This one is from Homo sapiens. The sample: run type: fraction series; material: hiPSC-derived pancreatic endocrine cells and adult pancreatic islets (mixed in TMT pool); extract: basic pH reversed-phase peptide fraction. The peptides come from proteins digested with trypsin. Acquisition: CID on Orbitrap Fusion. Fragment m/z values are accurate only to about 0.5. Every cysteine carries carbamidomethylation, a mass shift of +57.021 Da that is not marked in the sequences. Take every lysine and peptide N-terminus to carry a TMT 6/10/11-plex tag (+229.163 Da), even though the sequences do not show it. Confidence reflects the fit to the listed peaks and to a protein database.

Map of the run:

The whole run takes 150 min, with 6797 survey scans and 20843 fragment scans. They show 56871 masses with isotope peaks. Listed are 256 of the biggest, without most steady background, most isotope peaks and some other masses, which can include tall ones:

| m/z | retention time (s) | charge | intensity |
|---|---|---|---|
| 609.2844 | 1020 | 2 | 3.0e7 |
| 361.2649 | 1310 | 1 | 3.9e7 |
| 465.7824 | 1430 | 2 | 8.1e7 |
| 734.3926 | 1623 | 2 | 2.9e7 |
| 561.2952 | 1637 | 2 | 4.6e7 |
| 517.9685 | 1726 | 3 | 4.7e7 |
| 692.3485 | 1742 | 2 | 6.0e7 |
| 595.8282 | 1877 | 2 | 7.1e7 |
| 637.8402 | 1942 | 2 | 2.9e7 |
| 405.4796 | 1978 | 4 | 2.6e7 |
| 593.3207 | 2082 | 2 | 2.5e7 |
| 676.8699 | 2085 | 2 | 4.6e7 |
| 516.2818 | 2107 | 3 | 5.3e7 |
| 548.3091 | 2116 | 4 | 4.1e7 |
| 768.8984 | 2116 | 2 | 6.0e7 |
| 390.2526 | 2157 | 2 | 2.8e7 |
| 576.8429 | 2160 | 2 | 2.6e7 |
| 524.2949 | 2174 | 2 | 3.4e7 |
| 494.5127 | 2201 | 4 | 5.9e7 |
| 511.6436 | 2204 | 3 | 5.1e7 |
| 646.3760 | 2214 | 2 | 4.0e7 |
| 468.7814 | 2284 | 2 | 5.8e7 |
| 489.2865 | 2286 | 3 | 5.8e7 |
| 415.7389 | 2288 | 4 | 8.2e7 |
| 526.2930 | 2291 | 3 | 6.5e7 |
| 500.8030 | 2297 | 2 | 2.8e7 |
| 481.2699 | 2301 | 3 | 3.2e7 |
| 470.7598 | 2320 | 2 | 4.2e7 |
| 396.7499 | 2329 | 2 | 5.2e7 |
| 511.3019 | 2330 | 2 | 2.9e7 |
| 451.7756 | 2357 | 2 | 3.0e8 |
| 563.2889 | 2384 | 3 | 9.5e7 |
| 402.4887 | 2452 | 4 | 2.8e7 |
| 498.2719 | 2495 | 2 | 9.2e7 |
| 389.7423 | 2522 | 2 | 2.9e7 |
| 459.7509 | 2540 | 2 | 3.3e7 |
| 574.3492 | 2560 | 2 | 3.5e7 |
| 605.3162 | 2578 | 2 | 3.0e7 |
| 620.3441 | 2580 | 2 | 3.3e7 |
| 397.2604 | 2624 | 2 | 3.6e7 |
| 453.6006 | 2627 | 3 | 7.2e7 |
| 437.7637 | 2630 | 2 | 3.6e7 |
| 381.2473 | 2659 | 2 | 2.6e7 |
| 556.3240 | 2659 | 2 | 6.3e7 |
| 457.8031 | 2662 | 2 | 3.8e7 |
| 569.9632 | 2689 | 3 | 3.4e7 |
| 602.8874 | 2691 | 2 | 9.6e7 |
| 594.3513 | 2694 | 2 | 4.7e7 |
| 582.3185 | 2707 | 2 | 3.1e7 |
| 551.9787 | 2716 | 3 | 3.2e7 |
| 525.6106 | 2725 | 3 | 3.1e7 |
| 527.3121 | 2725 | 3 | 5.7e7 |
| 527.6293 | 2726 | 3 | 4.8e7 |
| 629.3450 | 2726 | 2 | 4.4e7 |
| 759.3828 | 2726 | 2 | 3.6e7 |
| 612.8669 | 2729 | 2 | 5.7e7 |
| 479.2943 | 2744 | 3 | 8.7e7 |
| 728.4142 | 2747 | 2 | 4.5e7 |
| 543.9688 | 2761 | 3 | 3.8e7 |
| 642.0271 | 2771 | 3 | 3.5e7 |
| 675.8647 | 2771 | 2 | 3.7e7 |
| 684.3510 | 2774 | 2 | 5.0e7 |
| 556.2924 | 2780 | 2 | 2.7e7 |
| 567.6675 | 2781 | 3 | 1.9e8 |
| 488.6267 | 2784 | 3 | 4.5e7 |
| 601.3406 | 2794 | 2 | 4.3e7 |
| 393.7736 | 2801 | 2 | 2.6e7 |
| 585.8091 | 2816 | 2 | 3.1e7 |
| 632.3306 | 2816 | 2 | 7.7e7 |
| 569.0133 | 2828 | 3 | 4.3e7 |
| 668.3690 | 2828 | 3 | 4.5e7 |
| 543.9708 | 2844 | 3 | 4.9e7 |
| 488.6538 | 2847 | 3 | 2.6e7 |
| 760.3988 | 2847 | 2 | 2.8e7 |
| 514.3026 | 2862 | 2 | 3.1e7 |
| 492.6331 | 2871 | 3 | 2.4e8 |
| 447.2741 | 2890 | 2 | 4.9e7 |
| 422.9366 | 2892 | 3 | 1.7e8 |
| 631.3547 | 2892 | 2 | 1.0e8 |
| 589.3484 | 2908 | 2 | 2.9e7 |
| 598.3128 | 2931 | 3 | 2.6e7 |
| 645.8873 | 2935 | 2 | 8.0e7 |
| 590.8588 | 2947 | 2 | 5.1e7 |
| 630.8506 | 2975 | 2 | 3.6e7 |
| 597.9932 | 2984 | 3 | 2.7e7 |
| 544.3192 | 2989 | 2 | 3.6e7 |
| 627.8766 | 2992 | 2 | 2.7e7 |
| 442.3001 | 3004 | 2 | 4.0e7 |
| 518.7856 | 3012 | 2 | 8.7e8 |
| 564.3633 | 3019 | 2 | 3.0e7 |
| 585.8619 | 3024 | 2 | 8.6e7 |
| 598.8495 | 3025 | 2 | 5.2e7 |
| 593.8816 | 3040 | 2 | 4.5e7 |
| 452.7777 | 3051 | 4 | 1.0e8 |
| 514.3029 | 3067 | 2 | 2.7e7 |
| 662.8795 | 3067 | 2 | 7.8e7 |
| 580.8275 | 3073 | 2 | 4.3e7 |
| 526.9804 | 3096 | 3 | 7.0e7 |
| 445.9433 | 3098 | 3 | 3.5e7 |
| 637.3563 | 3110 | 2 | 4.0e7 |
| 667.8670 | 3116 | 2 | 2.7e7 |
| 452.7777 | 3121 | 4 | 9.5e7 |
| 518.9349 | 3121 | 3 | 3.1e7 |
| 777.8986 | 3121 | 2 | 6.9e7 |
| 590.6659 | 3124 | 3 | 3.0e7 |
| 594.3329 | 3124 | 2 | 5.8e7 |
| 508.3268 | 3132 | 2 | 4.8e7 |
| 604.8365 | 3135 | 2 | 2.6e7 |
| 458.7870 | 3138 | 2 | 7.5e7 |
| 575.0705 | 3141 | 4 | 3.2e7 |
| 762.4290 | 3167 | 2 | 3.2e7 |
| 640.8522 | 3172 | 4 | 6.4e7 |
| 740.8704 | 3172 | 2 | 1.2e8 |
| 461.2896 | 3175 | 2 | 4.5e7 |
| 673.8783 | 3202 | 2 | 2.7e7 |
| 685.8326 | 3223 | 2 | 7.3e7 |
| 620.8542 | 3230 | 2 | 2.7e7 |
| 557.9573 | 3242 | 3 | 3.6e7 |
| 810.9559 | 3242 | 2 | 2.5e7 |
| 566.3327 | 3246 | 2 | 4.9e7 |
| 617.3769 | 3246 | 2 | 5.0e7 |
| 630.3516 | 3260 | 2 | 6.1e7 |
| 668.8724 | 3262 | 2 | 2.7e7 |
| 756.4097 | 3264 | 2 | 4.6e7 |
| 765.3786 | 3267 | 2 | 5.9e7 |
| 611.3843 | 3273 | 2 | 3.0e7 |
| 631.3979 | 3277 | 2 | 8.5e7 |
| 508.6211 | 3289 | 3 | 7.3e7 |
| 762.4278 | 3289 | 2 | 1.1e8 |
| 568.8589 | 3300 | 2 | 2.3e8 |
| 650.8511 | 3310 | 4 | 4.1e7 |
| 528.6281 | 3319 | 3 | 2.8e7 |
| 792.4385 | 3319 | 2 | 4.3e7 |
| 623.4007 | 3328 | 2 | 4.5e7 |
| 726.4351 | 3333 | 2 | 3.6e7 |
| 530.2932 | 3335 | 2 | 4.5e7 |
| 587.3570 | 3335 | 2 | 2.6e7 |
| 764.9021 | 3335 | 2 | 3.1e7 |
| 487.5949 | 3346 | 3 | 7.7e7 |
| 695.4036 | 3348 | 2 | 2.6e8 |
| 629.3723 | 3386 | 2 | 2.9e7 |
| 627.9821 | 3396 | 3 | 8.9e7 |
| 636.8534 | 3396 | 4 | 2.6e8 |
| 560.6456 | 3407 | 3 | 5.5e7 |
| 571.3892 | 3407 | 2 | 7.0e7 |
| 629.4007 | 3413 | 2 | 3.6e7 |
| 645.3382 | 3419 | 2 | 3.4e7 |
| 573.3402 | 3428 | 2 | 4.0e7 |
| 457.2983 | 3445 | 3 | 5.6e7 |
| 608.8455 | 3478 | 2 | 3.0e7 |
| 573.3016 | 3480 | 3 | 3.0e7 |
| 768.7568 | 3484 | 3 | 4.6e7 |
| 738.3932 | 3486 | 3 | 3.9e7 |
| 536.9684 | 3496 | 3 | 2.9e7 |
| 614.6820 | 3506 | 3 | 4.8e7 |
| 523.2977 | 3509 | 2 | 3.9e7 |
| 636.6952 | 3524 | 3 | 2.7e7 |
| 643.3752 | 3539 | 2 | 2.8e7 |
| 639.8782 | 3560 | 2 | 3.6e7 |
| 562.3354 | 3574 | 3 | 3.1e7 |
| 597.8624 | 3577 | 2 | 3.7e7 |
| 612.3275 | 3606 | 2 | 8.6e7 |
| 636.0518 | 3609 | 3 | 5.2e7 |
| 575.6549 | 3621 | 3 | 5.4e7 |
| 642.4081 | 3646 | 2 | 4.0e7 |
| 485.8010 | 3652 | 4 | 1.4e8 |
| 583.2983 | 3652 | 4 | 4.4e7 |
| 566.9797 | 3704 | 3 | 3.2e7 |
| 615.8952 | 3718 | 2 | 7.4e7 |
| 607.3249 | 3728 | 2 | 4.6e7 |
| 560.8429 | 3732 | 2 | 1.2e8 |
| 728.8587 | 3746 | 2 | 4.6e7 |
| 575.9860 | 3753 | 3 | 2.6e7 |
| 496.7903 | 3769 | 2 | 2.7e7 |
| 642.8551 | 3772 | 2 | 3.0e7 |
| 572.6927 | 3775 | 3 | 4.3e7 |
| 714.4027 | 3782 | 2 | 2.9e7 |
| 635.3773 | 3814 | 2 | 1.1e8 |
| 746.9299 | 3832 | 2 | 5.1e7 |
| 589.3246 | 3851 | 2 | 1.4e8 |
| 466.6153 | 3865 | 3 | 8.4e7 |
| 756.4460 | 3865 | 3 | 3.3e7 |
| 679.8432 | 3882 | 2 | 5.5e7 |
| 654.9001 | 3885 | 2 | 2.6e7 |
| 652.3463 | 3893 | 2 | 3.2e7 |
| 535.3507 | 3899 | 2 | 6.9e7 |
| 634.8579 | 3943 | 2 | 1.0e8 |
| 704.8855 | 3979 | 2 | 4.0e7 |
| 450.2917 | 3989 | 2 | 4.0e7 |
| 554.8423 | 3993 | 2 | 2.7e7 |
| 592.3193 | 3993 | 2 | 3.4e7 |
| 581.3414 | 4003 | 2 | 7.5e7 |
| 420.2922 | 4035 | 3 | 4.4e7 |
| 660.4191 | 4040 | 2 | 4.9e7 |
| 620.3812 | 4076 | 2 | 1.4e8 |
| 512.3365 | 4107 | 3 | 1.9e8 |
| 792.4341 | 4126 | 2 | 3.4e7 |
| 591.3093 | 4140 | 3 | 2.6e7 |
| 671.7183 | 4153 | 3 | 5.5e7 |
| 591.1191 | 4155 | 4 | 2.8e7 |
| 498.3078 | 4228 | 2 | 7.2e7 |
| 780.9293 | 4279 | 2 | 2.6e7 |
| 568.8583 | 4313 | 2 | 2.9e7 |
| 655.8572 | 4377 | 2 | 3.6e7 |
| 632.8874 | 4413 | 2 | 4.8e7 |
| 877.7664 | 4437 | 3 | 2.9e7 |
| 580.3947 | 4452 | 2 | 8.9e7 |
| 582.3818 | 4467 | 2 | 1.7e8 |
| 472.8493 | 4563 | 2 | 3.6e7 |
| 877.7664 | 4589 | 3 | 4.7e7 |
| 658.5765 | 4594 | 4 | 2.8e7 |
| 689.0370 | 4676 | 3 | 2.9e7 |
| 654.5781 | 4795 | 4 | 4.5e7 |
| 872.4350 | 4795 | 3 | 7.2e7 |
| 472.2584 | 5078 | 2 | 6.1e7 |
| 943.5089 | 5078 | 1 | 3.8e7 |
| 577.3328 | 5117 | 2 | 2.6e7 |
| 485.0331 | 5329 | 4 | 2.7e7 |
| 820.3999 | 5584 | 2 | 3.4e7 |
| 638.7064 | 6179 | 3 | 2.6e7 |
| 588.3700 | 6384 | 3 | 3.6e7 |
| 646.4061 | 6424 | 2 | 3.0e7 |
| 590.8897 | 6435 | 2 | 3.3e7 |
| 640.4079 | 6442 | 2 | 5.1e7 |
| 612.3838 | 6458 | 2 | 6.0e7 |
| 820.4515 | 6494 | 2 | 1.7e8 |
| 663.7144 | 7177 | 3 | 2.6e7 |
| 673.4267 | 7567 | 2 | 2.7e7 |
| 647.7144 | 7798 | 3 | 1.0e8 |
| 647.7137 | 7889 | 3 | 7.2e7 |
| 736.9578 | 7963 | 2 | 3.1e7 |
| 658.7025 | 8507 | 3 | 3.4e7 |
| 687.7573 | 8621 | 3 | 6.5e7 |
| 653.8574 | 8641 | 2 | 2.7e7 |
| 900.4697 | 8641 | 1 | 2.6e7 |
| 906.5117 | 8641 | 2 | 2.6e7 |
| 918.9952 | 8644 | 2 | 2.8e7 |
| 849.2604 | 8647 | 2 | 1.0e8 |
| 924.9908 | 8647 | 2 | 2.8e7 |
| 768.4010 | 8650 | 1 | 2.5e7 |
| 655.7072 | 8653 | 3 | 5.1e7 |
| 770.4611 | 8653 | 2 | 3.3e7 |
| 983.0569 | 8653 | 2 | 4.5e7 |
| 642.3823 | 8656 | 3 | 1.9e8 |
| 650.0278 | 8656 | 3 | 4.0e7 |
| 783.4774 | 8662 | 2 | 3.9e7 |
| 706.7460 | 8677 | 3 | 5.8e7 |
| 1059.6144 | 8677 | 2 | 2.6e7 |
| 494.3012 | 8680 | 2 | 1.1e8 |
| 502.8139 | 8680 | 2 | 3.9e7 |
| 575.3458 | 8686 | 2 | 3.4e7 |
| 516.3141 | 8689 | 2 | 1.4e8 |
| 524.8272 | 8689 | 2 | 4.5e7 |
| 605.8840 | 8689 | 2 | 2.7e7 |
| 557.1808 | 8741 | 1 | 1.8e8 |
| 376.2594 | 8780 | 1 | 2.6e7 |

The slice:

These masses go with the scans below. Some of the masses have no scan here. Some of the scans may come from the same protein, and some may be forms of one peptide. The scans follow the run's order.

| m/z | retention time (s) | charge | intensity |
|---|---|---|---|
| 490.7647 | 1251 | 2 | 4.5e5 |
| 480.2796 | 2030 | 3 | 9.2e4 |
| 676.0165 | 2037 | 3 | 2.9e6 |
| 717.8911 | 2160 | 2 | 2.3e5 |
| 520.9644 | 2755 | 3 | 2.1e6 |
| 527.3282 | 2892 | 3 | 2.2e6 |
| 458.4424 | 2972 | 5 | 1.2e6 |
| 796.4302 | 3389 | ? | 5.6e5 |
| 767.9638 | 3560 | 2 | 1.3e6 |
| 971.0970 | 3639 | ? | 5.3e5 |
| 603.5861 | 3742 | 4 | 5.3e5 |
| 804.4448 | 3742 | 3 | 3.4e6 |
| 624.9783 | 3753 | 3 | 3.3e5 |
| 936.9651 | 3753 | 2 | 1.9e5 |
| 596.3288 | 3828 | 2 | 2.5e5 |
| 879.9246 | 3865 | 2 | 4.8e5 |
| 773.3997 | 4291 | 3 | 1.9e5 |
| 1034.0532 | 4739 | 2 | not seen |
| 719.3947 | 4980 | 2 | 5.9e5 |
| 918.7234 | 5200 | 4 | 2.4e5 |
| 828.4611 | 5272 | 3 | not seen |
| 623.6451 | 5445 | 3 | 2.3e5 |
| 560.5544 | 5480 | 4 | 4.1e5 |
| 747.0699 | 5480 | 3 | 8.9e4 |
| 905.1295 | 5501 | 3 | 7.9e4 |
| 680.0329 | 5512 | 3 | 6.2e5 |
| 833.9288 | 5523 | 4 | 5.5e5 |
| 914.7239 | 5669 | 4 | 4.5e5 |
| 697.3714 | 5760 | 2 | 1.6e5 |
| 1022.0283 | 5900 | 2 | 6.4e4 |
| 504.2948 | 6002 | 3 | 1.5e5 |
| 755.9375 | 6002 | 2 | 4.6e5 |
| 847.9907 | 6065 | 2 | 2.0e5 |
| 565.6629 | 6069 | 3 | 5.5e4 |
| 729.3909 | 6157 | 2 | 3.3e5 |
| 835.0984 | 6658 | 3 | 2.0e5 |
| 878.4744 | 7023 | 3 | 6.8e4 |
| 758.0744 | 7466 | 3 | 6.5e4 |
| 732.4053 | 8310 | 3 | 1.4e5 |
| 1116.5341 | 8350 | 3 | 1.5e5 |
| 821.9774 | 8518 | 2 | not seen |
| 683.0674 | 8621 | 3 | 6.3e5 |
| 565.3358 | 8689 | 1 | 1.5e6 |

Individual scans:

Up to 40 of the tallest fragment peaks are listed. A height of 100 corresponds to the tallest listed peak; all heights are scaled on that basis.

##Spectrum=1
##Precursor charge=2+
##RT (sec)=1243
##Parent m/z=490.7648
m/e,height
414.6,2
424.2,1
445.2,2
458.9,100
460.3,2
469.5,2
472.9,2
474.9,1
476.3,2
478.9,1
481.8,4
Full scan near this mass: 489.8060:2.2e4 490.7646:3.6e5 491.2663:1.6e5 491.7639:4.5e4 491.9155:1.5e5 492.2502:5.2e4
Shortlist: no reliable match

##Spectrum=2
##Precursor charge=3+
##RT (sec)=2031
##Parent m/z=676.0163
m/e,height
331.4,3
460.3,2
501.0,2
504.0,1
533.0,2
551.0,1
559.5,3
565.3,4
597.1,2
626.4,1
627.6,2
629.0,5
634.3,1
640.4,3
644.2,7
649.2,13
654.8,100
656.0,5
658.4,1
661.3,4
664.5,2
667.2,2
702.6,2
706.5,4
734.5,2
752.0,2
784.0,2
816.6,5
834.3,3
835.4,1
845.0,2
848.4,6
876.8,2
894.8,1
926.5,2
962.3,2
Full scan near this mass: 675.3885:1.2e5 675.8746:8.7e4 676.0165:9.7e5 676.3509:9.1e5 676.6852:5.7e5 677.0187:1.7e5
Shortlist:
1. RTSM(ox)GGTQQQFVEGVR, 0.99
Peak labels: y3+ 331.4; y4+ 460.3; y5+ 559.5; y6+ 706.5; y7-H2O+ 816.6

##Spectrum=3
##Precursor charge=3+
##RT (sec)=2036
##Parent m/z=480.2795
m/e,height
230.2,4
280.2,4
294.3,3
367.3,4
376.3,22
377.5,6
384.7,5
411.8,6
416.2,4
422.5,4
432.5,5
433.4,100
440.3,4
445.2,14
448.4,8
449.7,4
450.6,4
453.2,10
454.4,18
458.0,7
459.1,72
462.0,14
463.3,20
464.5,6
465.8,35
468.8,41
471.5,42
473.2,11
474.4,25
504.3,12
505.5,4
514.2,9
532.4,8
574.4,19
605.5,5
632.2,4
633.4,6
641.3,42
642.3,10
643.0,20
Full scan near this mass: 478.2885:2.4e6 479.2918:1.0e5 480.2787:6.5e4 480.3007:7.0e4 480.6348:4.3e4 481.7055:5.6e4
Shortlist:
1. HM(ox)PPNLQK, 0.75
2. M(ox)SGRLWSK, 0.05
The fragments do not clearly separate these candidates.
Peak labels under the best match: y1+ 376.3; y2+ 504.3; y6++ 463.3; b1+ 367.3; b2+ 514.2; b5++ 411.8; b7++ 532.4; p-H2O+++ 474.4; y2+ isotope 505.5

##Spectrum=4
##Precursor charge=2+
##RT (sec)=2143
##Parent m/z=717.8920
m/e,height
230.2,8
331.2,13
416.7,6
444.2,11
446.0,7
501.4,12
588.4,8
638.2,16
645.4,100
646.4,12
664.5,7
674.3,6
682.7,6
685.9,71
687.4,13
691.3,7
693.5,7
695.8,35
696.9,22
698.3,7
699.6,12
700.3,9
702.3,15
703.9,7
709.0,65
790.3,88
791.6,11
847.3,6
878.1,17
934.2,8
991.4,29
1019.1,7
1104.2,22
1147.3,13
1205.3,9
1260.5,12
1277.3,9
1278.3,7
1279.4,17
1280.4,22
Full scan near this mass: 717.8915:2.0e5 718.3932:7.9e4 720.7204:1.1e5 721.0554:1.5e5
Shortlist:
1. TLGSSDTQQLR, 0.99
Peak labels: y5+ 645.4; y7+ 847.3; y8+ 934.2; y9+ 991.4; y10+ 1104.2; b1+ 331.2; b2+ 444.2; b3+ 501.4; b4+ 588.4; b6+ 790.3; b9+ 1147.3; b10+ 1260.5; p-H2O++ 709.0; y5+ isotope 646.4

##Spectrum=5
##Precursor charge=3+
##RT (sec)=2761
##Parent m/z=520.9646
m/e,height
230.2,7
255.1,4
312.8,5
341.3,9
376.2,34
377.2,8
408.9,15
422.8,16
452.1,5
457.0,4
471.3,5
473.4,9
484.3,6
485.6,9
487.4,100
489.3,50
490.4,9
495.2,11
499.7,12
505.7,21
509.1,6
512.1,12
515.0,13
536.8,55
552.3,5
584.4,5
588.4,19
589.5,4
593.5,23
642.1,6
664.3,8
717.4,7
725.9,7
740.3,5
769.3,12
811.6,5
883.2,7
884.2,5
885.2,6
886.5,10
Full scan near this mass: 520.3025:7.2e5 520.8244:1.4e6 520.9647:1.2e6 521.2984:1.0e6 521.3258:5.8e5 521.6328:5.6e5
Shortlist:
1. QHEGYEVLK, 0.99
Peak labels: y1+ 376.2; y2+ 489.3; y3+ 588.4; y4+ 717.4; b2+ 495.2; b3++ 312.8; b4++ 341.3; b5++ 422.8; b6++ 487.4; b7++ 536.8; y2-H2O+ 471.3; b4-NH3+ 664.3; b8-H2O++ 584.4; b8++ or y8-H2O++ 593.5; p-H2O+++ 515.0; y1+ isotope 377.2; y2+ isotope 490.4; y3+ isotope 589.5

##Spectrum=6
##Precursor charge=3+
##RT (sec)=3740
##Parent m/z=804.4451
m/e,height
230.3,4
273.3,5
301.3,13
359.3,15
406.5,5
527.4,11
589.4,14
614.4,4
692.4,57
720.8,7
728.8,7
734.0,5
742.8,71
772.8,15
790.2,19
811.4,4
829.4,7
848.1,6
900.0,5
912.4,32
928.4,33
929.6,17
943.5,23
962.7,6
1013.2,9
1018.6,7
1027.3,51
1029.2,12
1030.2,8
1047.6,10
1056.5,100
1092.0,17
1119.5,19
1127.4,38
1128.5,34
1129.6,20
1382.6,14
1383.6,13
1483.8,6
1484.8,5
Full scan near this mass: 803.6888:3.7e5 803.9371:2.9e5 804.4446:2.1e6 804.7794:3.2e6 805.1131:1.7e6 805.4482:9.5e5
Shortlist:
1. APESQSVTPKPLETEPSR, 0.99
Peak labels: y3+ 359.3; y5+ 589.4; y10+ 1382.6; y15++ 943.5; y17++ 1056.5; b1+ 301.3; b3+ 527.4; b4+ 614.4; b6+ 829.4; b13++ 912.4; b14++ 962.7; b15++ 1027.3; b17++ 1119.5; b6-H2O+ 811.4; a1+ 273.3; y11++ or b10++ 742.8; y8+ or b7+ 928.4; y10+ isotope 1383.6

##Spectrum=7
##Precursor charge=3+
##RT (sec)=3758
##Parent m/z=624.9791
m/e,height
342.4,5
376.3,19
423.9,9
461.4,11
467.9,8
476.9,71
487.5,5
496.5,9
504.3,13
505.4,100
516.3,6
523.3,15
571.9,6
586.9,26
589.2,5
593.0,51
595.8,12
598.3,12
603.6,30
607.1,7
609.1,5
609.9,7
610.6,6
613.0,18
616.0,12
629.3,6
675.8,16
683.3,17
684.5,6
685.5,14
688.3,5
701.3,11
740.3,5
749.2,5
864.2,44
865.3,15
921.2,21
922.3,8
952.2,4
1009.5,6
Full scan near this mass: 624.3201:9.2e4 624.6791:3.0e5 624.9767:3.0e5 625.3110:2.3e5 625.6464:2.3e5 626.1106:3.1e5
Shortlist:
1. GTDPTYGPN(deam)GCFK, 0.95
Peak labels: y1+ 376.3; y2+ 523.3; y3+ 683.3; y3++ 342.4; y6+ 952.2; y6++ 476.9; y7+ 1009.5; y7++ 505.4; b5+ 701.3; b6+ 864.2; b7+ 921.2; b7++ 461.4; b10++ 595.8; b11++ 675.8; b12++ 749.2; b6-H2O++ 423.9; y8++ or b10-H2O++ 586.9; y3+ isotope 684.5; b6+ isotope 865.3; b7+ isotope 922.3

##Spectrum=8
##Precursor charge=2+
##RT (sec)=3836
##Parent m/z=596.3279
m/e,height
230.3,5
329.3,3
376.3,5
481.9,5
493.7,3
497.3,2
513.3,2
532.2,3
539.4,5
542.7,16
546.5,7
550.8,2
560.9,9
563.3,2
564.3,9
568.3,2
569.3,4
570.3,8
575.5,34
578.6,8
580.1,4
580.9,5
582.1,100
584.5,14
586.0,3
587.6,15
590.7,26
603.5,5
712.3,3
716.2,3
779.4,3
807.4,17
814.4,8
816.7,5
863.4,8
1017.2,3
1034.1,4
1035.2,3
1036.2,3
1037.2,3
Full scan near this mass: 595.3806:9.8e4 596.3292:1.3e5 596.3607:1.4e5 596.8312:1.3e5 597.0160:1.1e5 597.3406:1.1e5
Shortlist:
1. VFNGCPLR, 0.98
Peak labels: y7+ 863.4; b1+ 329.3; b3+ 590.7; b5+ 807.4; a5+ 779.4; p-H2O++ 587.6

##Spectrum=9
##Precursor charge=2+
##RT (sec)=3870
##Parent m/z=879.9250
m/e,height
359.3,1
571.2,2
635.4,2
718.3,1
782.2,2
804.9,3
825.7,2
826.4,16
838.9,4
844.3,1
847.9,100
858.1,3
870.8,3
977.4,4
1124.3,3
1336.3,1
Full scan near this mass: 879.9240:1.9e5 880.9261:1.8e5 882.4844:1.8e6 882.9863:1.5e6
Shortlist:
1. EM(ox)EFPSSLTSTER, 0.90
Peak labels: y9+ 977.4; y10+ 1124.3; b4+ 782.2; p-H2O++ 870.8

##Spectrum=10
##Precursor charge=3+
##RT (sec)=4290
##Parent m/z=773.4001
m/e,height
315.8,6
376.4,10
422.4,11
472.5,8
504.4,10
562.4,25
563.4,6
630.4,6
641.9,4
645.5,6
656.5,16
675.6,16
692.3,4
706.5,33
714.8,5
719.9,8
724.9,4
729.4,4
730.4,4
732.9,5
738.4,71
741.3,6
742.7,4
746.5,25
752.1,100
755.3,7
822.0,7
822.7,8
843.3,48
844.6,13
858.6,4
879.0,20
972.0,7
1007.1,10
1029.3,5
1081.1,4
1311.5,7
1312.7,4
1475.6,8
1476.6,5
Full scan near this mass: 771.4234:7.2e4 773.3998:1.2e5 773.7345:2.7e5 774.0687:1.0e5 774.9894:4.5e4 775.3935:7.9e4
Shortlist:
1. REDM(ox)TEPGGAGEPALWK, 0.99
Peak labels: y1+ 376.4; y2+ 562.4; y3+ 675.6; y4+ 746.5; y5+ 843.3; y5++ 422.4; y11++ 656.5; b3+ 630.4; b3++ 315.8; b6+ 1007.1; b6++ 504.4; b10++ 645.5; b12+ 1475.6; b12++ 738.4; b14++ 822.7; b15++ 879.0; b16++ 972.0; y2+ isotope 563.4; b12+ isotope 1476.6

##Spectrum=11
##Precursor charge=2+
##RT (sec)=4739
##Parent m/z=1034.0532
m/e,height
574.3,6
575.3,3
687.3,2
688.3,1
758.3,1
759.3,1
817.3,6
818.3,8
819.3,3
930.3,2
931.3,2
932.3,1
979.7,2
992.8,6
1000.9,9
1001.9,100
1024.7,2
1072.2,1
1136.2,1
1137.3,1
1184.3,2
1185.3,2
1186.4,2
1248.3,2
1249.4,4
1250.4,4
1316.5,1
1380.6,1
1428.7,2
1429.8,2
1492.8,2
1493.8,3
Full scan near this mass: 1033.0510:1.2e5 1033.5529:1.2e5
Shortlist:
1. KMTSTM(ox)PELNPTSR, 0.55
Peak labels: y5+ 574.3; y6+ 687.3; b9+ 1493.8; a5+ 979.7; y5+ isotope 575.3

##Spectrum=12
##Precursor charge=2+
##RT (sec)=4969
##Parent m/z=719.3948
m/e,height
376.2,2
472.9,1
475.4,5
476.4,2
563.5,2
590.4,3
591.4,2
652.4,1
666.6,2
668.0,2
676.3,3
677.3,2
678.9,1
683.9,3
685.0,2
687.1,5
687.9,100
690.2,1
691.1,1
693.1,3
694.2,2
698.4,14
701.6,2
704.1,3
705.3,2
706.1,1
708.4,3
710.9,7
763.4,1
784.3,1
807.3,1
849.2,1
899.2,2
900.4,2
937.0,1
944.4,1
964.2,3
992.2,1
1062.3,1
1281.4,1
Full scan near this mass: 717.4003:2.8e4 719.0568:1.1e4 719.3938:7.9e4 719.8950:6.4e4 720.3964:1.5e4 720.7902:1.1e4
Shortlist:
1. M(ox)WLGDDVK, 0.99
Peak labels: y2+ 475.4; y3+ 590.4; b3+ 676.3; y2+ isotope 476.4

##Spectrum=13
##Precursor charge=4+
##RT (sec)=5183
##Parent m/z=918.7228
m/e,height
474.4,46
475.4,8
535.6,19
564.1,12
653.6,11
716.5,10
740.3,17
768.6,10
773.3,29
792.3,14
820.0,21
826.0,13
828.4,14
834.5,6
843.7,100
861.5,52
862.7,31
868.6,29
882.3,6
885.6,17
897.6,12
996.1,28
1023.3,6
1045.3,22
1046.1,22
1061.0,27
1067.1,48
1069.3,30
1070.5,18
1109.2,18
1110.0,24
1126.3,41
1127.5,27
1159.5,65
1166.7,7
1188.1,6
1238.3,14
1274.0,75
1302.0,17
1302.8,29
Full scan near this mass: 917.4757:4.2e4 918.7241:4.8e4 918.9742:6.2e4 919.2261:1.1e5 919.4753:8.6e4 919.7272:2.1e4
Shortlist:
1. GPSGPP(ox)GPDGNKGEP(ox)GVVGAVGTAGPSGPSGLP(ox)GER, 0.30
Peak labels: y4+ 474.4; y8+ 828.4; y9+ 885.6; y12+ 1126.3; y18++ 792.3; b12++ 768.6; b14++ 861.5; b17++ 996.1; b20++ 1110.0; b21++ 1159.5; b22++ 1188.1; b23++ 1238.3; b24++ 1274.0; b25++ 1302.0; y24++ or y11+ 1069.3; y4+ isotope 475.4

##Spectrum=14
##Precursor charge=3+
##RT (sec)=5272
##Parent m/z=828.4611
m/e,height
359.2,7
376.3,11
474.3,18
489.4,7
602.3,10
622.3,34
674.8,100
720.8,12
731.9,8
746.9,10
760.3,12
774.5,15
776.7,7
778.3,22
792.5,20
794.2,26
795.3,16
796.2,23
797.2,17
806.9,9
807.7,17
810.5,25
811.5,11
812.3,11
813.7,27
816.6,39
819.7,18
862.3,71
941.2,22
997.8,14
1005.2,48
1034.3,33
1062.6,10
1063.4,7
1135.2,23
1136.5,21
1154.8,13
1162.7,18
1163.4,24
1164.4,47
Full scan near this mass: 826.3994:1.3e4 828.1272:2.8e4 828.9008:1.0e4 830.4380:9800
Shortlist:
1. EDGAGTPYDKESTAIIK as its M+1 isotope, 0.99
Peak labels: y1+ 376.3; y2+ 489.4; y5+ 774.5; y8++ 674.8; y9++ 731.9; y10++ 813.7; y11++ 862.3; y15++ 1005.2; y16++ 1062.6; b2+ 474.3; b6+ 760.3; b10++ 746.9; b15++ 997.8; b4+ or y3+ 602.3; y13++ or b14++ 941.2

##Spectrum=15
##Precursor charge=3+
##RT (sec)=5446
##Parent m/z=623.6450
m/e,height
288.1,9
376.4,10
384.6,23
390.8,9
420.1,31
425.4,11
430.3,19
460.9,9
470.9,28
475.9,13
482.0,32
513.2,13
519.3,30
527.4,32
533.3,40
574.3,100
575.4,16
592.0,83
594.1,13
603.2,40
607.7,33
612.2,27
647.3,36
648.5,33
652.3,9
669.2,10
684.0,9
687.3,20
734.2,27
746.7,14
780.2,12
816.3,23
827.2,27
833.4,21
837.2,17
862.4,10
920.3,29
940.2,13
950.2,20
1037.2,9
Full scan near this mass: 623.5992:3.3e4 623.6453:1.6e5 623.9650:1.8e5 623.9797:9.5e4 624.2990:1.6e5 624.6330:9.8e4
Shortlist:
1. M(ox)FQQCLELPSQSR, 0.99
Peak labels: y5+ 574.3; y6+ 687.3; y7+ 816.3; y12++ 746.7; b3+ 652.3; b4+ 780.2; b5+ 940.2; b6++ 527.4; b7++ 592.0; y5+ isotope 575.4

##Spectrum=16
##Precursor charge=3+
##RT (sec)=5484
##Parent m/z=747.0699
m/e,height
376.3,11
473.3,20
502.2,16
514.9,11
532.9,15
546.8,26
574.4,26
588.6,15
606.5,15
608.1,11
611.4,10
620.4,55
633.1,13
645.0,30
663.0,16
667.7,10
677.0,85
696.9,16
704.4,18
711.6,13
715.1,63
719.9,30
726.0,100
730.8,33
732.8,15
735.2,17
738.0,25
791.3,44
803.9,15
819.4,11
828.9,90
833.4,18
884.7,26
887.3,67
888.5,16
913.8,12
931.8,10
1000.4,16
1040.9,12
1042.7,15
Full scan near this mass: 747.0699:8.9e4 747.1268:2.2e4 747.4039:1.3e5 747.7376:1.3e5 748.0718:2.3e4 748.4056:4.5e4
Shortlist:
1. DLVGM(ox)GHHFLPSEPTK, 0.90
Peak labels: y1+ 376.3; y6+ 887.3; y7+ 1000.4; y10++ 711.6; b8++ 546.8; b9++ 620.4; b10++ 677.0; b9-H2O++ 611.4; b10-H2O++ 667.7; y3+ or y8++ 574.4; y6+ isotope 888.5

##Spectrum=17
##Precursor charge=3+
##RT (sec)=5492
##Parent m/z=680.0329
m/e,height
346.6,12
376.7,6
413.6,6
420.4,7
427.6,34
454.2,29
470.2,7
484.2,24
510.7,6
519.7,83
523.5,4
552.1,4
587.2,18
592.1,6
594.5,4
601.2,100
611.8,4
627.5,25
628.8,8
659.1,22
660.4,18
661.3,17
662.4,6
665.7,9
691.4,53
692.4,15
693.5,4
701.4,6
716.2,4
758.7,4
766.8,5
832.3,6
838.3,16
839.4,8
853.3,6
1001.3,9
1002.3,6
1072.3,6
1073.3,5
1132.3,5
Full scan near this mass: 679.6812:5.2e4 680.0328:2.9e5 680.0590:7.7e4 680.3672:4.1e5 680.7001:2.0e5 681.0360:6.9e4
Shortlist:
1. QVSN(deam)GHIAYFPAM(ox)K, 0.90
Peak labels: y4+ 691.4; y5+ 838.3; y6+ 1001.3; y7+ 1072.3; b4+ 659.1; b5+ 716.2; b6+ 853.3; b6++ 427.6; b7++ 484.2; b8++ 519.7; b9++ 601.2; b10-NH3++ or b10-H2O++ 665.7; y4+ isotope 692.4; y5+ isotope 839.4; y6+ isotope 1002.3; y7+ isotope 1073.3

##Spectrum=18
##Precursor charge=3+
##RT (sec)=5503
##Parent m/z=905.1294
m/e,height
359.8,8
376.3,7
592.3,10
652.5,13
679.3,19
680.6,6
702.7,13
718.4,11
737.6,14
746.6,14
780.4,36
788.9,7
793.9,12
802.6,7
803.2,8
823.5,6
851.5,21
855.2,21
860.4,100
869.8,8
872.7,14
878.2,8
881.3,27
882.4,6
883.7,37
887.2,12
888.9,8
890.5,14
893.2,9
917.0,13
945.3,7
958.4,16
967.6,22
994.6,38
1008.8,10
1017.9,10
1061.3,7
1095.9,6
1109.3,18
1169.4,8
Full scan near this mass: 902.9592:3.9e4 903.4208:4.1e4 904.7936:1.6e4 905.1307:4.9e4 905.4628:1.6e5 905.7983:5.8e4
Shortlist:
1. GRCDEQASGLTSLDLTTSSEK, 0.99
Peak labels: y1+ 376.3; y3+ 592.3; y4+ 679.3; y5+ 780.4; y6+ 881.3; y7+ 994.6; y8+ 1109.3; y15++ 869.8; b4+ 718.4; b4++ 359.8; b10++ 652.5; b11++ 702.7; b12++ 746.6; b13++ 803.2; b14++ 860.4; b15++ 917.0; b16++ 967.6; b17++ 1017.9; b18++ 1061.3; b20++ 1169.4; b13-H2O++ 793.9; b14-H2O++ 851.5; b19-H2O++ 1095.9; b6-NH3+ or b16-H2O++ 958.4; y6+ isotope 882.4

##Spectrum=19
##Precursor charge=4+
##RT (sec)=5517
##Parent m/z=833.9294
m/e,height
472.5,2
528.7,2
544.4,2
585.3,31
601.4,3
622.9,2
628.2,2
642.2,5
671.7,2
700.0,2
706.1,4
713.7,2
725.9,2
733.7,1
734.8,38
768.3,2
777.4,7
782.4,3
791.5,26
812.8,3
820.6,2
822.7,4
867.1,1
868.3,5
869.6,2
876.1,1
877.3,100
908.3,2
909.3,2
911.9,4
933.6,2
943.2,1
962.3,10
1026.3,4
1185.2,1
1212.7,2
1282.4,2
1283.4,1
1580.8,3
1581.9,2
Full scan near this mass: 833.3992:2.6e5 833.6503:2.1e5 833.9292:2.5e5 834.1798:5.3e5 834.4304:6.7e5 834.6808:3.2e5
Shortlist:
1. GEQGPP(ox)GPP(ox)GFQGLP(ox)GPSGPAGEVGKP(ox)GER, 0.30
Peak labels: y12++ 700.0; y15++ 820.6; y16++ 877.3; y16+++ 585.3; y18++ 962.3; y19++ 1026.3; y23+++ 822.7; y26+++ 911.9; b3+ 544.4; b4+ 601.4; b11+ 1282.4; b13++ 734.8; b14+ 1580.8; b11+ isotope 1283.4; b14+ isotope 1581.9

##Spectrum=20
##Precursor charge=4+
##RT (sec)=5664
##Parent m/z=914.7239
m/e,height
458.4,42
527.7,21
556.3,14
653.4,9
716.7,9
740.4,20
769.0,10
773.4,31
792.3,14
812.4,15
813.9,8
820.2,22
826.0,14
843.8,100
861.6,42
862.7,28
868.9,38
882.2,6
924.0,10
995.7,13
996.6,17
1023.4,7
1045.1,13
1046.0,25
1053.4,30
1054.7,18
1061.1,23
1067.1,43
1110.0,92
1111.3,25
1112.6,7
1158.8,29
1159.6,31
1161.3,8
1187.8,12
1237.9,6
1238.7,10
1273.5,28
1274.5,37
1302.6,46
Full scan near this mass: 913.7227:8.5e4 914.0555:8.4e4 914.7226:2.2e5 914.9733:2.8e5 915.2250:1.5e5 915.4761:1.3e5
Shortlist:
1. GPSGPP(ox)GPDGNKGEP(ox)GVVGAVGTAGPSGPSGLPGER, 0.30
Peak labels: y4+ 458.4; y8+ 812.4; y11+ 1053.4; y24++ 1061.1; b14++ 861.6; b18++ 1046.0; b20++ 1110.0; b22++ 1187.8; b24++ 1273.5; b25++ 1302.6; y23-H2O++ 1023.4

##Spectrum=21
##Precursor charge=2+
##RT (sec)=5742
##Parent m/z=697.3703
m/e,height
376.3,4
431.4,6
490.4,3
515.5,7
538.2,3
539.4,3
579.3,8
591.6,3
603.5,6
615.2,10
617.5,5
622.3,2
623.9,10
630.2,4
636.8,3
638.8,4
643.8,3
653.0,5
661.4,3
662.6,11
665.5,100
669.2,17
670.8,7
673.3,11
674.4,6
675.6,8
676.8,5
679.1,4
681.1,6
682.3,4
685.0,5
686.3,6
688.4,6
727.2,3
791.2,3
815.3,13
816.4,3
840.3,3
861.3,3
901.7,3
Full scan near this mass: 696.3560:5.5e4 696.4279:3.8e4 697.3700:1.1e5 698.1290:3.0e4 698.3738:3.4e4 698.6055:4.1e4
Shortlist:
1. LFLPDGM(ox)EAR, 0.90
Peak labels: y5+ 579.3; b2+ 490.4; b3+ 603.5; b5+ 815.3; b5+ isotope 816.4

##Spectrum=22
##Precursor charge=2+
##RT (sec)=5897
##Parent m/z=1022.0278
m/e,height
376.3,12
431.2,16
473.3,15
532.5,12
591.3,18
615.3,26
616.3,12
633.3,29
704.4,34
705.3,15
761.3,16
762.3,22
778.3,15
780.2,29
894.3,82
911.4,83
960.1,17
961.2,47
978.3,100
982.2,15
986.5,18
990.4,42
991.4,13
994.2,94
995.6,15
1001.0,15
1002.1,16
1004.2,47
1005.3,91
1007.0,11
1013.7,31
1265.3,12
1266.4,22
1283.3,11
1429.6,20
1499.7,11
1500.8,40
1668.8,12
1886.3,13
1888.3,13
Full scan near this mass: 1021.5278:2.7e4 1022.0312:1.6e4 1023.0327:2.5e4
Shortlist:
1. NSIAYMDEETGNLK, 0.90
Peak labels: y1+ 376.3; y9++ 633.3; y11+ 1499.7; b2+ 431.2; b4+ 615.3; b5+ 778.3; y5+ or b5-NH3+ 761.3; y9+ or b9-NH3+ 1265.3; b4+ isotope 616.3

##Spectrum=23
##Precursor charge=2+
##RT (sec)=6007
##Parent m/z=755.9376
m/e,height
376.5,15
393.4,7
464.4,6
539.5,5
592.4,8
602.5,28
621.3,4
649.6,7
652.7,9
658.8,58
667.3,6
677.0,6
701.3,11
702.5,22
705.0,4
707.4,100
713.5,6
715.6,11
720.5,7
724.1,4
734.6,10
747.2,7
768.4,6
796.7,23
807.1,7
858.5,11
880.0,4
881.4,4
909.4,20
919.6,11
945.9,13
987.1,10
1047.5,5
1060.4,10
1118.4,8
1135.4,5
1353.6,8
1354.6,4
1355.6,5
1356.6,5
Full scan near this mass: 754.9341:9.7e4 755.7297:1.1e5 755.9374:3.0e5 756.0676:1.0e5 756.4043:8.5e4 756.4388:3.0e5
Shortlist:
1. YAQGFLPEK, 0.99
Peak labels: y1+ 376.5; y3+ 602.5; y4+ 715.6; y6+ 919.6; y7+ 1047.5; b1+ 393.4; b2+ 464.4; b3+ 592.4; b4+ 649.6; b5+ 796.7; a5+ 768.4; p-H2O++ 747.2

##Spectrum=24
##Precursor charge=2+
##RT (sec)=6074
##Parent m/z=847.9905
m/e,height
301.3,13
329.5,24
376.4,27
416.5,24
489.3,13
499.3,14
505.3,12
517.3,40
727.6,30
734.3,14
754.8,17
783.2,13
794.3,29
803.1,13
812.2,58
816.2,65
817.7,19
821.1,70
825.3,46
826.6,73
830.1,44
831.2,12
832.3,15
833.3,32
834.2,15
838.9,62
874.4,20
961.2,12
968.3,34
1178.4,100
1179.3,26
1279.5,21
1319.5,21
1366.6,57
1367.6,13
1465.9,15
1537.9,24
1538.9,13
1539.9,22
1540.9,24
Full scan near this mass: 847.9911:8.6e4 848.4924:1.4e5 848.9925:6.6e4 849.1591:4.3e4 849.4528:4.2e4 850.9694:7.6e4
Shortlist:
1. VSTPIFSTQEK, 0.99
Peak labels: y1+ 376.4; y2+ 505.3; y4+ 734.3; y5+ 821.1; y6+ 968.3; y8+ 1178.4; y9+ 1279.5; y10+ 1366.6; b3+ 517.3; b5+ 727.6; b6+ 874.4; b7+ 961.2; b10+ 1319.5; b3-H2O+ 499.3; a1+ 301.3; a3+ 489.3; p-H2O++ 838.9; y8+ isotope 1179.3; y10+ isotope 1367.6

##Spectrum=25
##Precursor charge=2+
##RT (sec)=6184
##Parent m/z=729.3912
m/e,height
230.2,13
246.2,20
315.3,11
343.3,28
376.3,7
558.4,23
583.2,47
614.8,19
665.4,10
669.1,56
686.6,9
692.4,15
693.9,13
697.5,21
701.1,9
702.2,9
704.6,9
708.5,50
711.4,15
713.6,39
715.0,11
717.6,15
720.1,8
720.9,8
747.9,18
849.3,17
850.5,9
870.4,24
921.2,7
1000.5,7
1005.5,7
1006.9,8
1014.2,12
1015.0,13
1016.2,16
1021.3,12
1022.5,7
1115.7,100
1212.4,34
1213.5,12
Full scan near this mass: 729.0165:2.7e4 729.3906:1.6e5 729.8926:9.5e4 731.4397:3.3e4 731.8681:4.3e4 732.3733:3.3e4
Shortlist:
1. IPPNWYPDAR, 0.90
Peak labels: y2+ 246.2; y7+ 921.2; y9+ 1115.7; y9++ 558.4; b1+ 343.3; b8+ 1212.4; a1+ 315.3; b8+ isotope 1213.5

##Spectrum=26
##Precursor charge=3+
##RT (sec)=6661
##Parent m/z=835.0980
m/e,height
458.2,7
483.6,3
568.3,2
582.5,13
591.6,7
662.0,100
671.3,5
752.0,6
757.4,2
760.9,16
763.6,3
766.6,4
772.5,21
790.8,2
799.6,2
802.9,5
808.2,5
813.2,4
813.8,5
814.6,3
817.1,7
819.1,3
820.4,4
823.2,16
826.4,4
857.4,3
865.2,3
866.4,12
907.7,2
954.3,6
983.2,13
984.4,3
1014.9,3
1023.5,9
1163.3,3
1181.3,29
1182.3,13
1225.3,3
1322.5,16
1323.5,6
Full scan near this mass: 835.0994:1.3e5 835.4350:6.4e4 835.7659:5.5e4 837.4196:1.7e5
Shortlist:
1. ESPAGTPNPTPPSSPSVGGVPWR, 0.90
Peak labels: y3+ 458.2; y9+ 954.3; y13+ 1322.5; y13++ 662.0; y15++ 760.9; y17++ 866.4; b6+ 772.5; b8+ 983.2; b10+ 1181.3; b20++ or y10-H2O+ 1023.5; b8+ isotope 984.4; b10+ isotope 1182.3; y13+ isotope 1323.5

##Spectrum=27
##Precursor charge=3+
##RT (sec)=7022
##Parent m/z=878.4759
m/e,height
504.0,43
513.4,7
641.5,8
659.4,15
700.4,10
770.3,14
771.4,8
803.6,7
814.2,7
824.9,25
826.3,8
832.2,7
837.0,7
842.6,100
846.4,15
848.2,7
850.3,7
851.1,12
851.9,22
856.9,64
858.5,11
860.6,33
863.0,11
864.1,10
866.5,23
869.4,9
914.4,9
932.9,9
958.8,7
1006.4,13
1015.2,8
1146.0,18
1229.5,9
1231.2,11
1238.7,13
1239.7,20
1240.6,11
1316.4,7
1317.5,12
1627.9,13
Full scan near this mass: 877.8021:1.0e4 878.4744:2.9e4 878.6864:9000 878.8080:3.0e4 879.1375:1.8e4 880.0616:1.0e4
Shortlist:
1. LGLQEGSNNSSPVDFVNNKR, 0.90
Peak labels: y6+ 1006.4; y6++ 504.0; y9+ 1317.5; y12++ 803.6; y13++ 860.6; y15++ 932.9; y19++ 1146.0; b3+ 513.4; b4+ 641.5; b5+ 770.3; b7+ 914.4; b10+ 1229.5; b11+ 1316.4; b14+ 1627.9; b14++ 814.2; y13-NH3++ or y13-H2O++ 851.9; b5+ isotope 771.4

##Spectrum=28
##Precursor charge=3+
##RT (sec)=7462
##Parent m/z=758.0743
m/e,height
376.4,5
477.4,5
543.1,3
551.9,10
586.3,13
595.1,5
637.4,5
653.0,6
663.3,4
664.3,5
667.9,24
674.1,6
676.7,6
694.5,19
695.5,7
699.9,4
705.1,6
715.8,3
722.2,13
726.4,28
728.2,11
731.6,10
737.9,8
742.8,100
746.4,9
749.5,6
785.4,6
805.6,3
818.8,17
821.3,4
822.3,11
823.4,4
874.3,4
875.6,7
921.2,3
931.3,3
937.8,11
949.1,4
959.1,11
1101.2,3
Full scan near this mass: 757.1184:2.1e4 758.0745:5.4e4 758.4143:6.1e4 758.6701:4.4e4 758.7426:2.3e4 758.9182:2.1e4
Shortlist:
1. M(ox)VSTPIGGLSYVQGCTK, 0.99
Peak labels: y1+ 376.4; y2+ 477.4; y3+ 637.4; y4+ 694.5; y5+ 822.3; y8++ 586.3; y11++ 699.9; b4+ 664.3; b10++ 595.1; b12++ 726.4; b14++ 818.8; y4+ isotope 695.5; y5+ isotope 823.4

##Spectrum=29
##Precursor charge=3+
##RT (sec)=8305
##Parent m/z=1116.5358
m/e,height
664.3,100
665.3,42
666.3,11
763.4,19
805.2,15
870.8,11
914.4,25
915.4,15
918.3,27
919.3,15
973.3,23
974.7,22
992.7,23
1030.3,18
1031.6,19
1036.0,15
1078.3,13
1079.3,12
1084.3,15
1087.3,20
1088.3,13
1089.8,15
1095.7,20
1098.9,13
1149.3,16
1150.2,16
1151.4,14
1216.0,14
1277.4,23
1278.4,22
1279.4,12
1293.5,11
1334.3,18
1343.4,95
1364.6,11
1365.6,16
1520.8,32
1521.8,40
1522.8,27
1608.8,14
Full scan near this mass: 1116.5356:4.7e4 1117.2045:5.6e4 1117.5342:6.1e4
Shortlist:
1. ITDVM(ox)ICAGASGVSSCM(ox)GDSGGPLVCQK, 0.90
Peak labels: y3+ 664.3; y4+ 763.4; y6+ 973.3; y7+ 1030.3; y14++ 870.8; y15++ 914.4; y18++ 1036.0; b5+ 805.2; b6+ 918.3; b7+ 1078.3; b8+ 1149.3; b10+ 1277.4; b11+ 1364.6; b13+ 1520.8; y8+ or b19++ 1087.3; y3+ isotope 665.3; b6+ isotope 919.3; b10+ isotope 1278.4

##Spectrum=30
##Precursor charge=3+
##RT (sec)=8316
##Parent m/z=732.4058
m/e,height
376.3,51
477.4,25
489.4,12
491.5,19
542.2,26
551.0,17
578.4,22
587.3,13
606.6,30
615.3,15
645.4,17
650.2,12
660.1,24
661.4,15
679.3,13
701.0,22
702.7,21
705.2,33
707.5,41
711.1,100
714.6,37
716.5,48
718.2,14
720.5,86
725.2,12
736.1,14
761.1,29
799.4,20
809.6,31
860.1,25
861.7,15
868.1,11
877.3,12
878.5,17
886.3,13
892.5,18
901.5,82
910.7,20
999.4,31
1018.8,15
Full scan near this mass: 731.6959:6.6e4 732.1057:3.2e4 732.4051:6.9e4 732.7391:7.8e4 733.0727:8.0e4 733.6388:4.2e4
Shortlist:
1. QQEIASITEQLM(ox)TTK, 0.99
Peak labels: y1+ 376.3; y2+ 477.4; y3+ 578.4; b3+ 615.3; b5+ 799.4; b8++ 551.0; b10++ 679.3; b11++ 736.1; b12++ 809.6; b13++ 860.1; b7-H2O++ 491.5; b9-H2O++ 606.6; b14-H2O++ 901.5; a3+ 587.3; b14++ or y14-H2O++ 910.7

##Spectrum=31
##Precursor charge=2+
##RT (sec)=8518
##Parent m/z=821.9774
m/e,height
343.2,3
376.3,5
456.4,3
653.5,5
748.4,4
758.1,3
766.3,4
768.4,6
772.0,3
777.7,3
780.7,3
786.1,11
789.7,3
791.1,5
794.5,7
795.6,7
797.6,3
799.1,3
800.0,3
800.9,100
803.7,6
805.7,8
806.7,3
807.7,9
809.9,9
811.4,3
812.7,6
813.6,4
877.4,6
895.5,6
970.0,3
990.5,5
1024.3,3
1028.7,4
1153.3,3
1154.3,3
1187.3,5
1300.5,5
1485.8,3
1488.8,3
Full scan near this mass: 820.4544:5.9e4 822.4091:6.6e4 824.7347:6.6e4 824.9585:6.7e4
Shortlist:
1. LLYEELYNK, 0.99
Peak labels: y1+ 376.3; y3+ 653.5; y4+ 766.3; y5+ 895.5; y8+ 1300.5; b1+ 343.2; b2+ 456.4; b4+ 748.4; b6+ 990.5

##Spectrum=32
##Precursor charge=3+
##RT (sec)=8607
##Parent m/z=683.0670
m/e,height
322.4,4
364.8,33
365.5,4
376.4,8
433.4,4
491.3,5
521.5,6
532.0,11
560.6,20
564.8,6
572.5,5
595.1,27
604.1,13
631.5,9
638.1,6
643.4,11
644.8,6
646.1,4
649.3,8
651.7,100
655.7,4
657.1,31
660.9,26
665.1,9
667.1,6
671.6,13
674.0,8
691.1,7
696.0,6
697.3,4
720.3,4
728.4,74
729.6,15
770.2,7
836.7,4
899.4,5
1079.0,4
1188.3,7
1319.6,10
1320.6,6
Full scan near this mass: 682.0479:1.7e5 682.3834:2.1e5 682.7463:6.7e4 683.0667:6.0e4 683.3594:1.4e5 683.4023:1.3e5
Shortlist:
1. GLESAVIYGSLPPGTK, 0.90
Peak labels: y1+ 376.4; y5+ 728.4; y5++ 364.8; b7+ 899.4; b8++ 532.0; b9++ 560.6; b10++ 604.1; b11+ 1319.6; b11++ 660.9; b15++ 836.7; b10-H2O++ 595.1; b11-H2O++ 651.7; y4+ or y10++ 631.5; y5+ isotope 729.6; b11+ isotope 1320.6

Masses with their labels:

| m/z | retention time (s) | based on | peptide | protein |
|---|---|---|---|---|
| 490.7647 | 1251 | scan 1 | unlabelled | - |
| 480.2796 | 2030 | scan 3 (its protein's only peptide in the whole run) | HM(ox)PPNLQK (uncertain) | GINS4, if the peptide is right (rests on one peptide) |
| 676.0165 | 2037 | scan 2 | RTSM(ox)GGTQQQFVEGVR | CTNNB1 |
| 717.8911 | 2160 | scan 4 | TLGSSDTQQLR | BUD13 |
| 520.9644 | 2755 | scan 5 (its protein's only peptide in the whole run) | QHEGYEVLK | C1QL3 (rests on one peptide) |
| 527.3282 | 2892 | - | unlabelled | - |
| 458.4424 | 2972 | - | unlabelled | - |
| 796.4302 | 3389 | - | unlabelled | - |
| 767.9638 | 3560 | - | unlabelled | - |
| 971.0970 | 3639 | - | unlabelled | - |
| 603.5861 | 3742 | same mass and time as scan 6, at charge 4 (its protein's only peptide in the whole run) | APESQSVTPKPLETEPSR | SLC41A3 (rests on one peptide) |
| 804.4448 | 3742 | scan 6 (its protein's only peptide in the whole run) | APESQSVTPKPLETEPSR | SLC41A3 (rests on one peptide) |
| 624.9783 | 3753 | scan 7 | GTDPTYGPN(deam)GCFK | IKBKB |
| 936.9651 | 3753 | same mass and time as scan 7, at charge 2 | GTDPTYGPN(deam)GCFK | IKBKB |
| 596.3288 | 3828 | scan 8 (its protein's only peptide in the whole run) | VFNGCPLR | MAP4K2 (rests on one peptide) |
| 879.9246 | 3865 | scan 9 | EM(ox)EFPSSLTSTER | YTHDC2 |
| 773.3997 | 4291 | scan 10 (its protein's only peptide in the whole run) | REDM(ox)TEPGGAGEPALWK | TDRKH (rests on one peptide) |
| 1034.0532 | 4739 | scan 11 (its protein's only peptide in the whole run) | KMTSTM(ox)PELNPTSR (uncertain) | PRG4, if the peptide is right (rests on one peptide) |
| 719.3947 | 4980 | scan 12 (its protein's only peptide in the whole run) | M(ox)WLGDDVK | GNE (rests on one peptide) |
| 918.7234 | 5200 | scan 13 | GPSGPP(ox)GPDGNKGEP(ox)GVVGAVGTAGPSGPSGLP(ox)GER (only a guess) | COL1A2, if the peptide is right |
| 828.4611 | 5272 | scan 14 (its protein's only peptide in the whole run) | EDGAGTPYDKESTAIIK as its M+1 isotope | RRAGD (rests on one peptide) |
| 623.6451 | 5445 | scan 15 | M(ox)FQQCLELPSQSR | NCKAP1 |
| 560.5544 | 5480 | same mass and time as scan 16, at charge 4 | DLVGM(ox)GHHFLPSEPTK | PHC2 |
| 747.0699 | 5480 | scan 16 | DLVGM(ox)GHHFLPSEPTK | PHC2 |
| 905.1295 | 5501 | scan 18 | GRCDEQASGLTSLDLTTSSEK | SKIC2 |
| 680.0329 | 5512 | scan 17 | QVSN(deam)GHIAYFPAM(ox)K | NCKAP1 |
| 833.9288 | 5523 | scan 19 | GEQGPP(ox)GPP(ox)GFQGLP(ox)GPSGPAGEVGKP(ox)GER (only a guess) | COL1A2, if the peptide is right |
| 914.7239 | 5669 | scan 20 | GPSGPP(ox)GPDGNKGEP(ox)GVVGAVGTAGPSGPSGLPGER (only a guess) | COL1A2, if the peptide is right |
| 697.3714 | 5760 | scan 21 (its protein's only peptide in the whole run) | LFLPDGM(ox)EAR | SLMAP (rests on one peptide) |
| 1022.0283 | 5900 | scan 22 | NSIAYMDEETGNLK | COL1A2 |
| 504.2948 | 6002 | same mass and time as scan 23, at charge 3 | YAQGFLPEK | PHC2 |
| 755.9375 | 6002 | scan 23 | YAQGFLPEK | PHC2 |
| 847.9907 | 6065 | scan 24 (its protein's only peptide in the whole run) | VSTPIFSTQEK | TASOR (rests on one peptide) |
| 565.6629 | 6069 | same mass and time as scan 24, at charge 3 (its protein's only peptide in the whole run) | VSTPIFSTQEK | TASOR (rests on one peptide) |
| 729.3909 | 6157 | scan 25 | IPPNWYPDAR | SUPV3L1 |
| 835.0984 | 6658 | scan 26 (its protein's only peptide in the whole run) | ESPAGTPNPTPPSSPSVGGVPWR | BRSK2 (rests on one peptide) |
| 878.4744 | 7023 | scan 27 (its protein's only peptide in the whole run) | LGLQEGSNNSSPVDFVNNKR | SPAG5 (rests on one peptide) |
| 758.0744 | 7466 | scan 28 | M(ox)VSTPIGGLSYVQGCTK | ACSF2 |
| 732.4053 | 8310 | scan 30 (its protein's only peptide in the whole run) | QQEIASITEQLM(ox)TTK | RIF1 (rests on one peptide) |
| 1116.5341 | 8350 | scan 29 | ITDVM(ox)ICAGASGVSSCM(ox)GDSGGPLVCQK | CTRB2 (or a close relative) |
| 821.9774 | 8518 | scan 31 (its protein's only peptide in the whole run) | LLYEELYNK | HMMR (rests on one peptide) |
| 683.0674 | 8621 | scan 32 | GLESAVIYGSLPPGTK | SUPV3L1 |
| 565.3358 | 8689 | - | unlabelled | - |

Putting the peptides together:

- Scans 15 and 17: 2 peptides of Nck-associated protein 1 (NCKAP1, Q9Y2A7). These scans cover residues 552-564 and 799-812 of its 1128 residues.
- Scans 16 and 23: 2 peptides of Polyhomeotic-like protein 2 (PHC2, Q8IXK0). These scans cover residues 601-609 and 778-793 of its 858 residues.
- Scans 25 and 32: 2 peptides of ATP-dependent RNA helicase SUPV3L1, mitochondrial (SUPV3L1, Q8IYB8). These scans cover residues 187-196 and 389-404 of its 786 residues.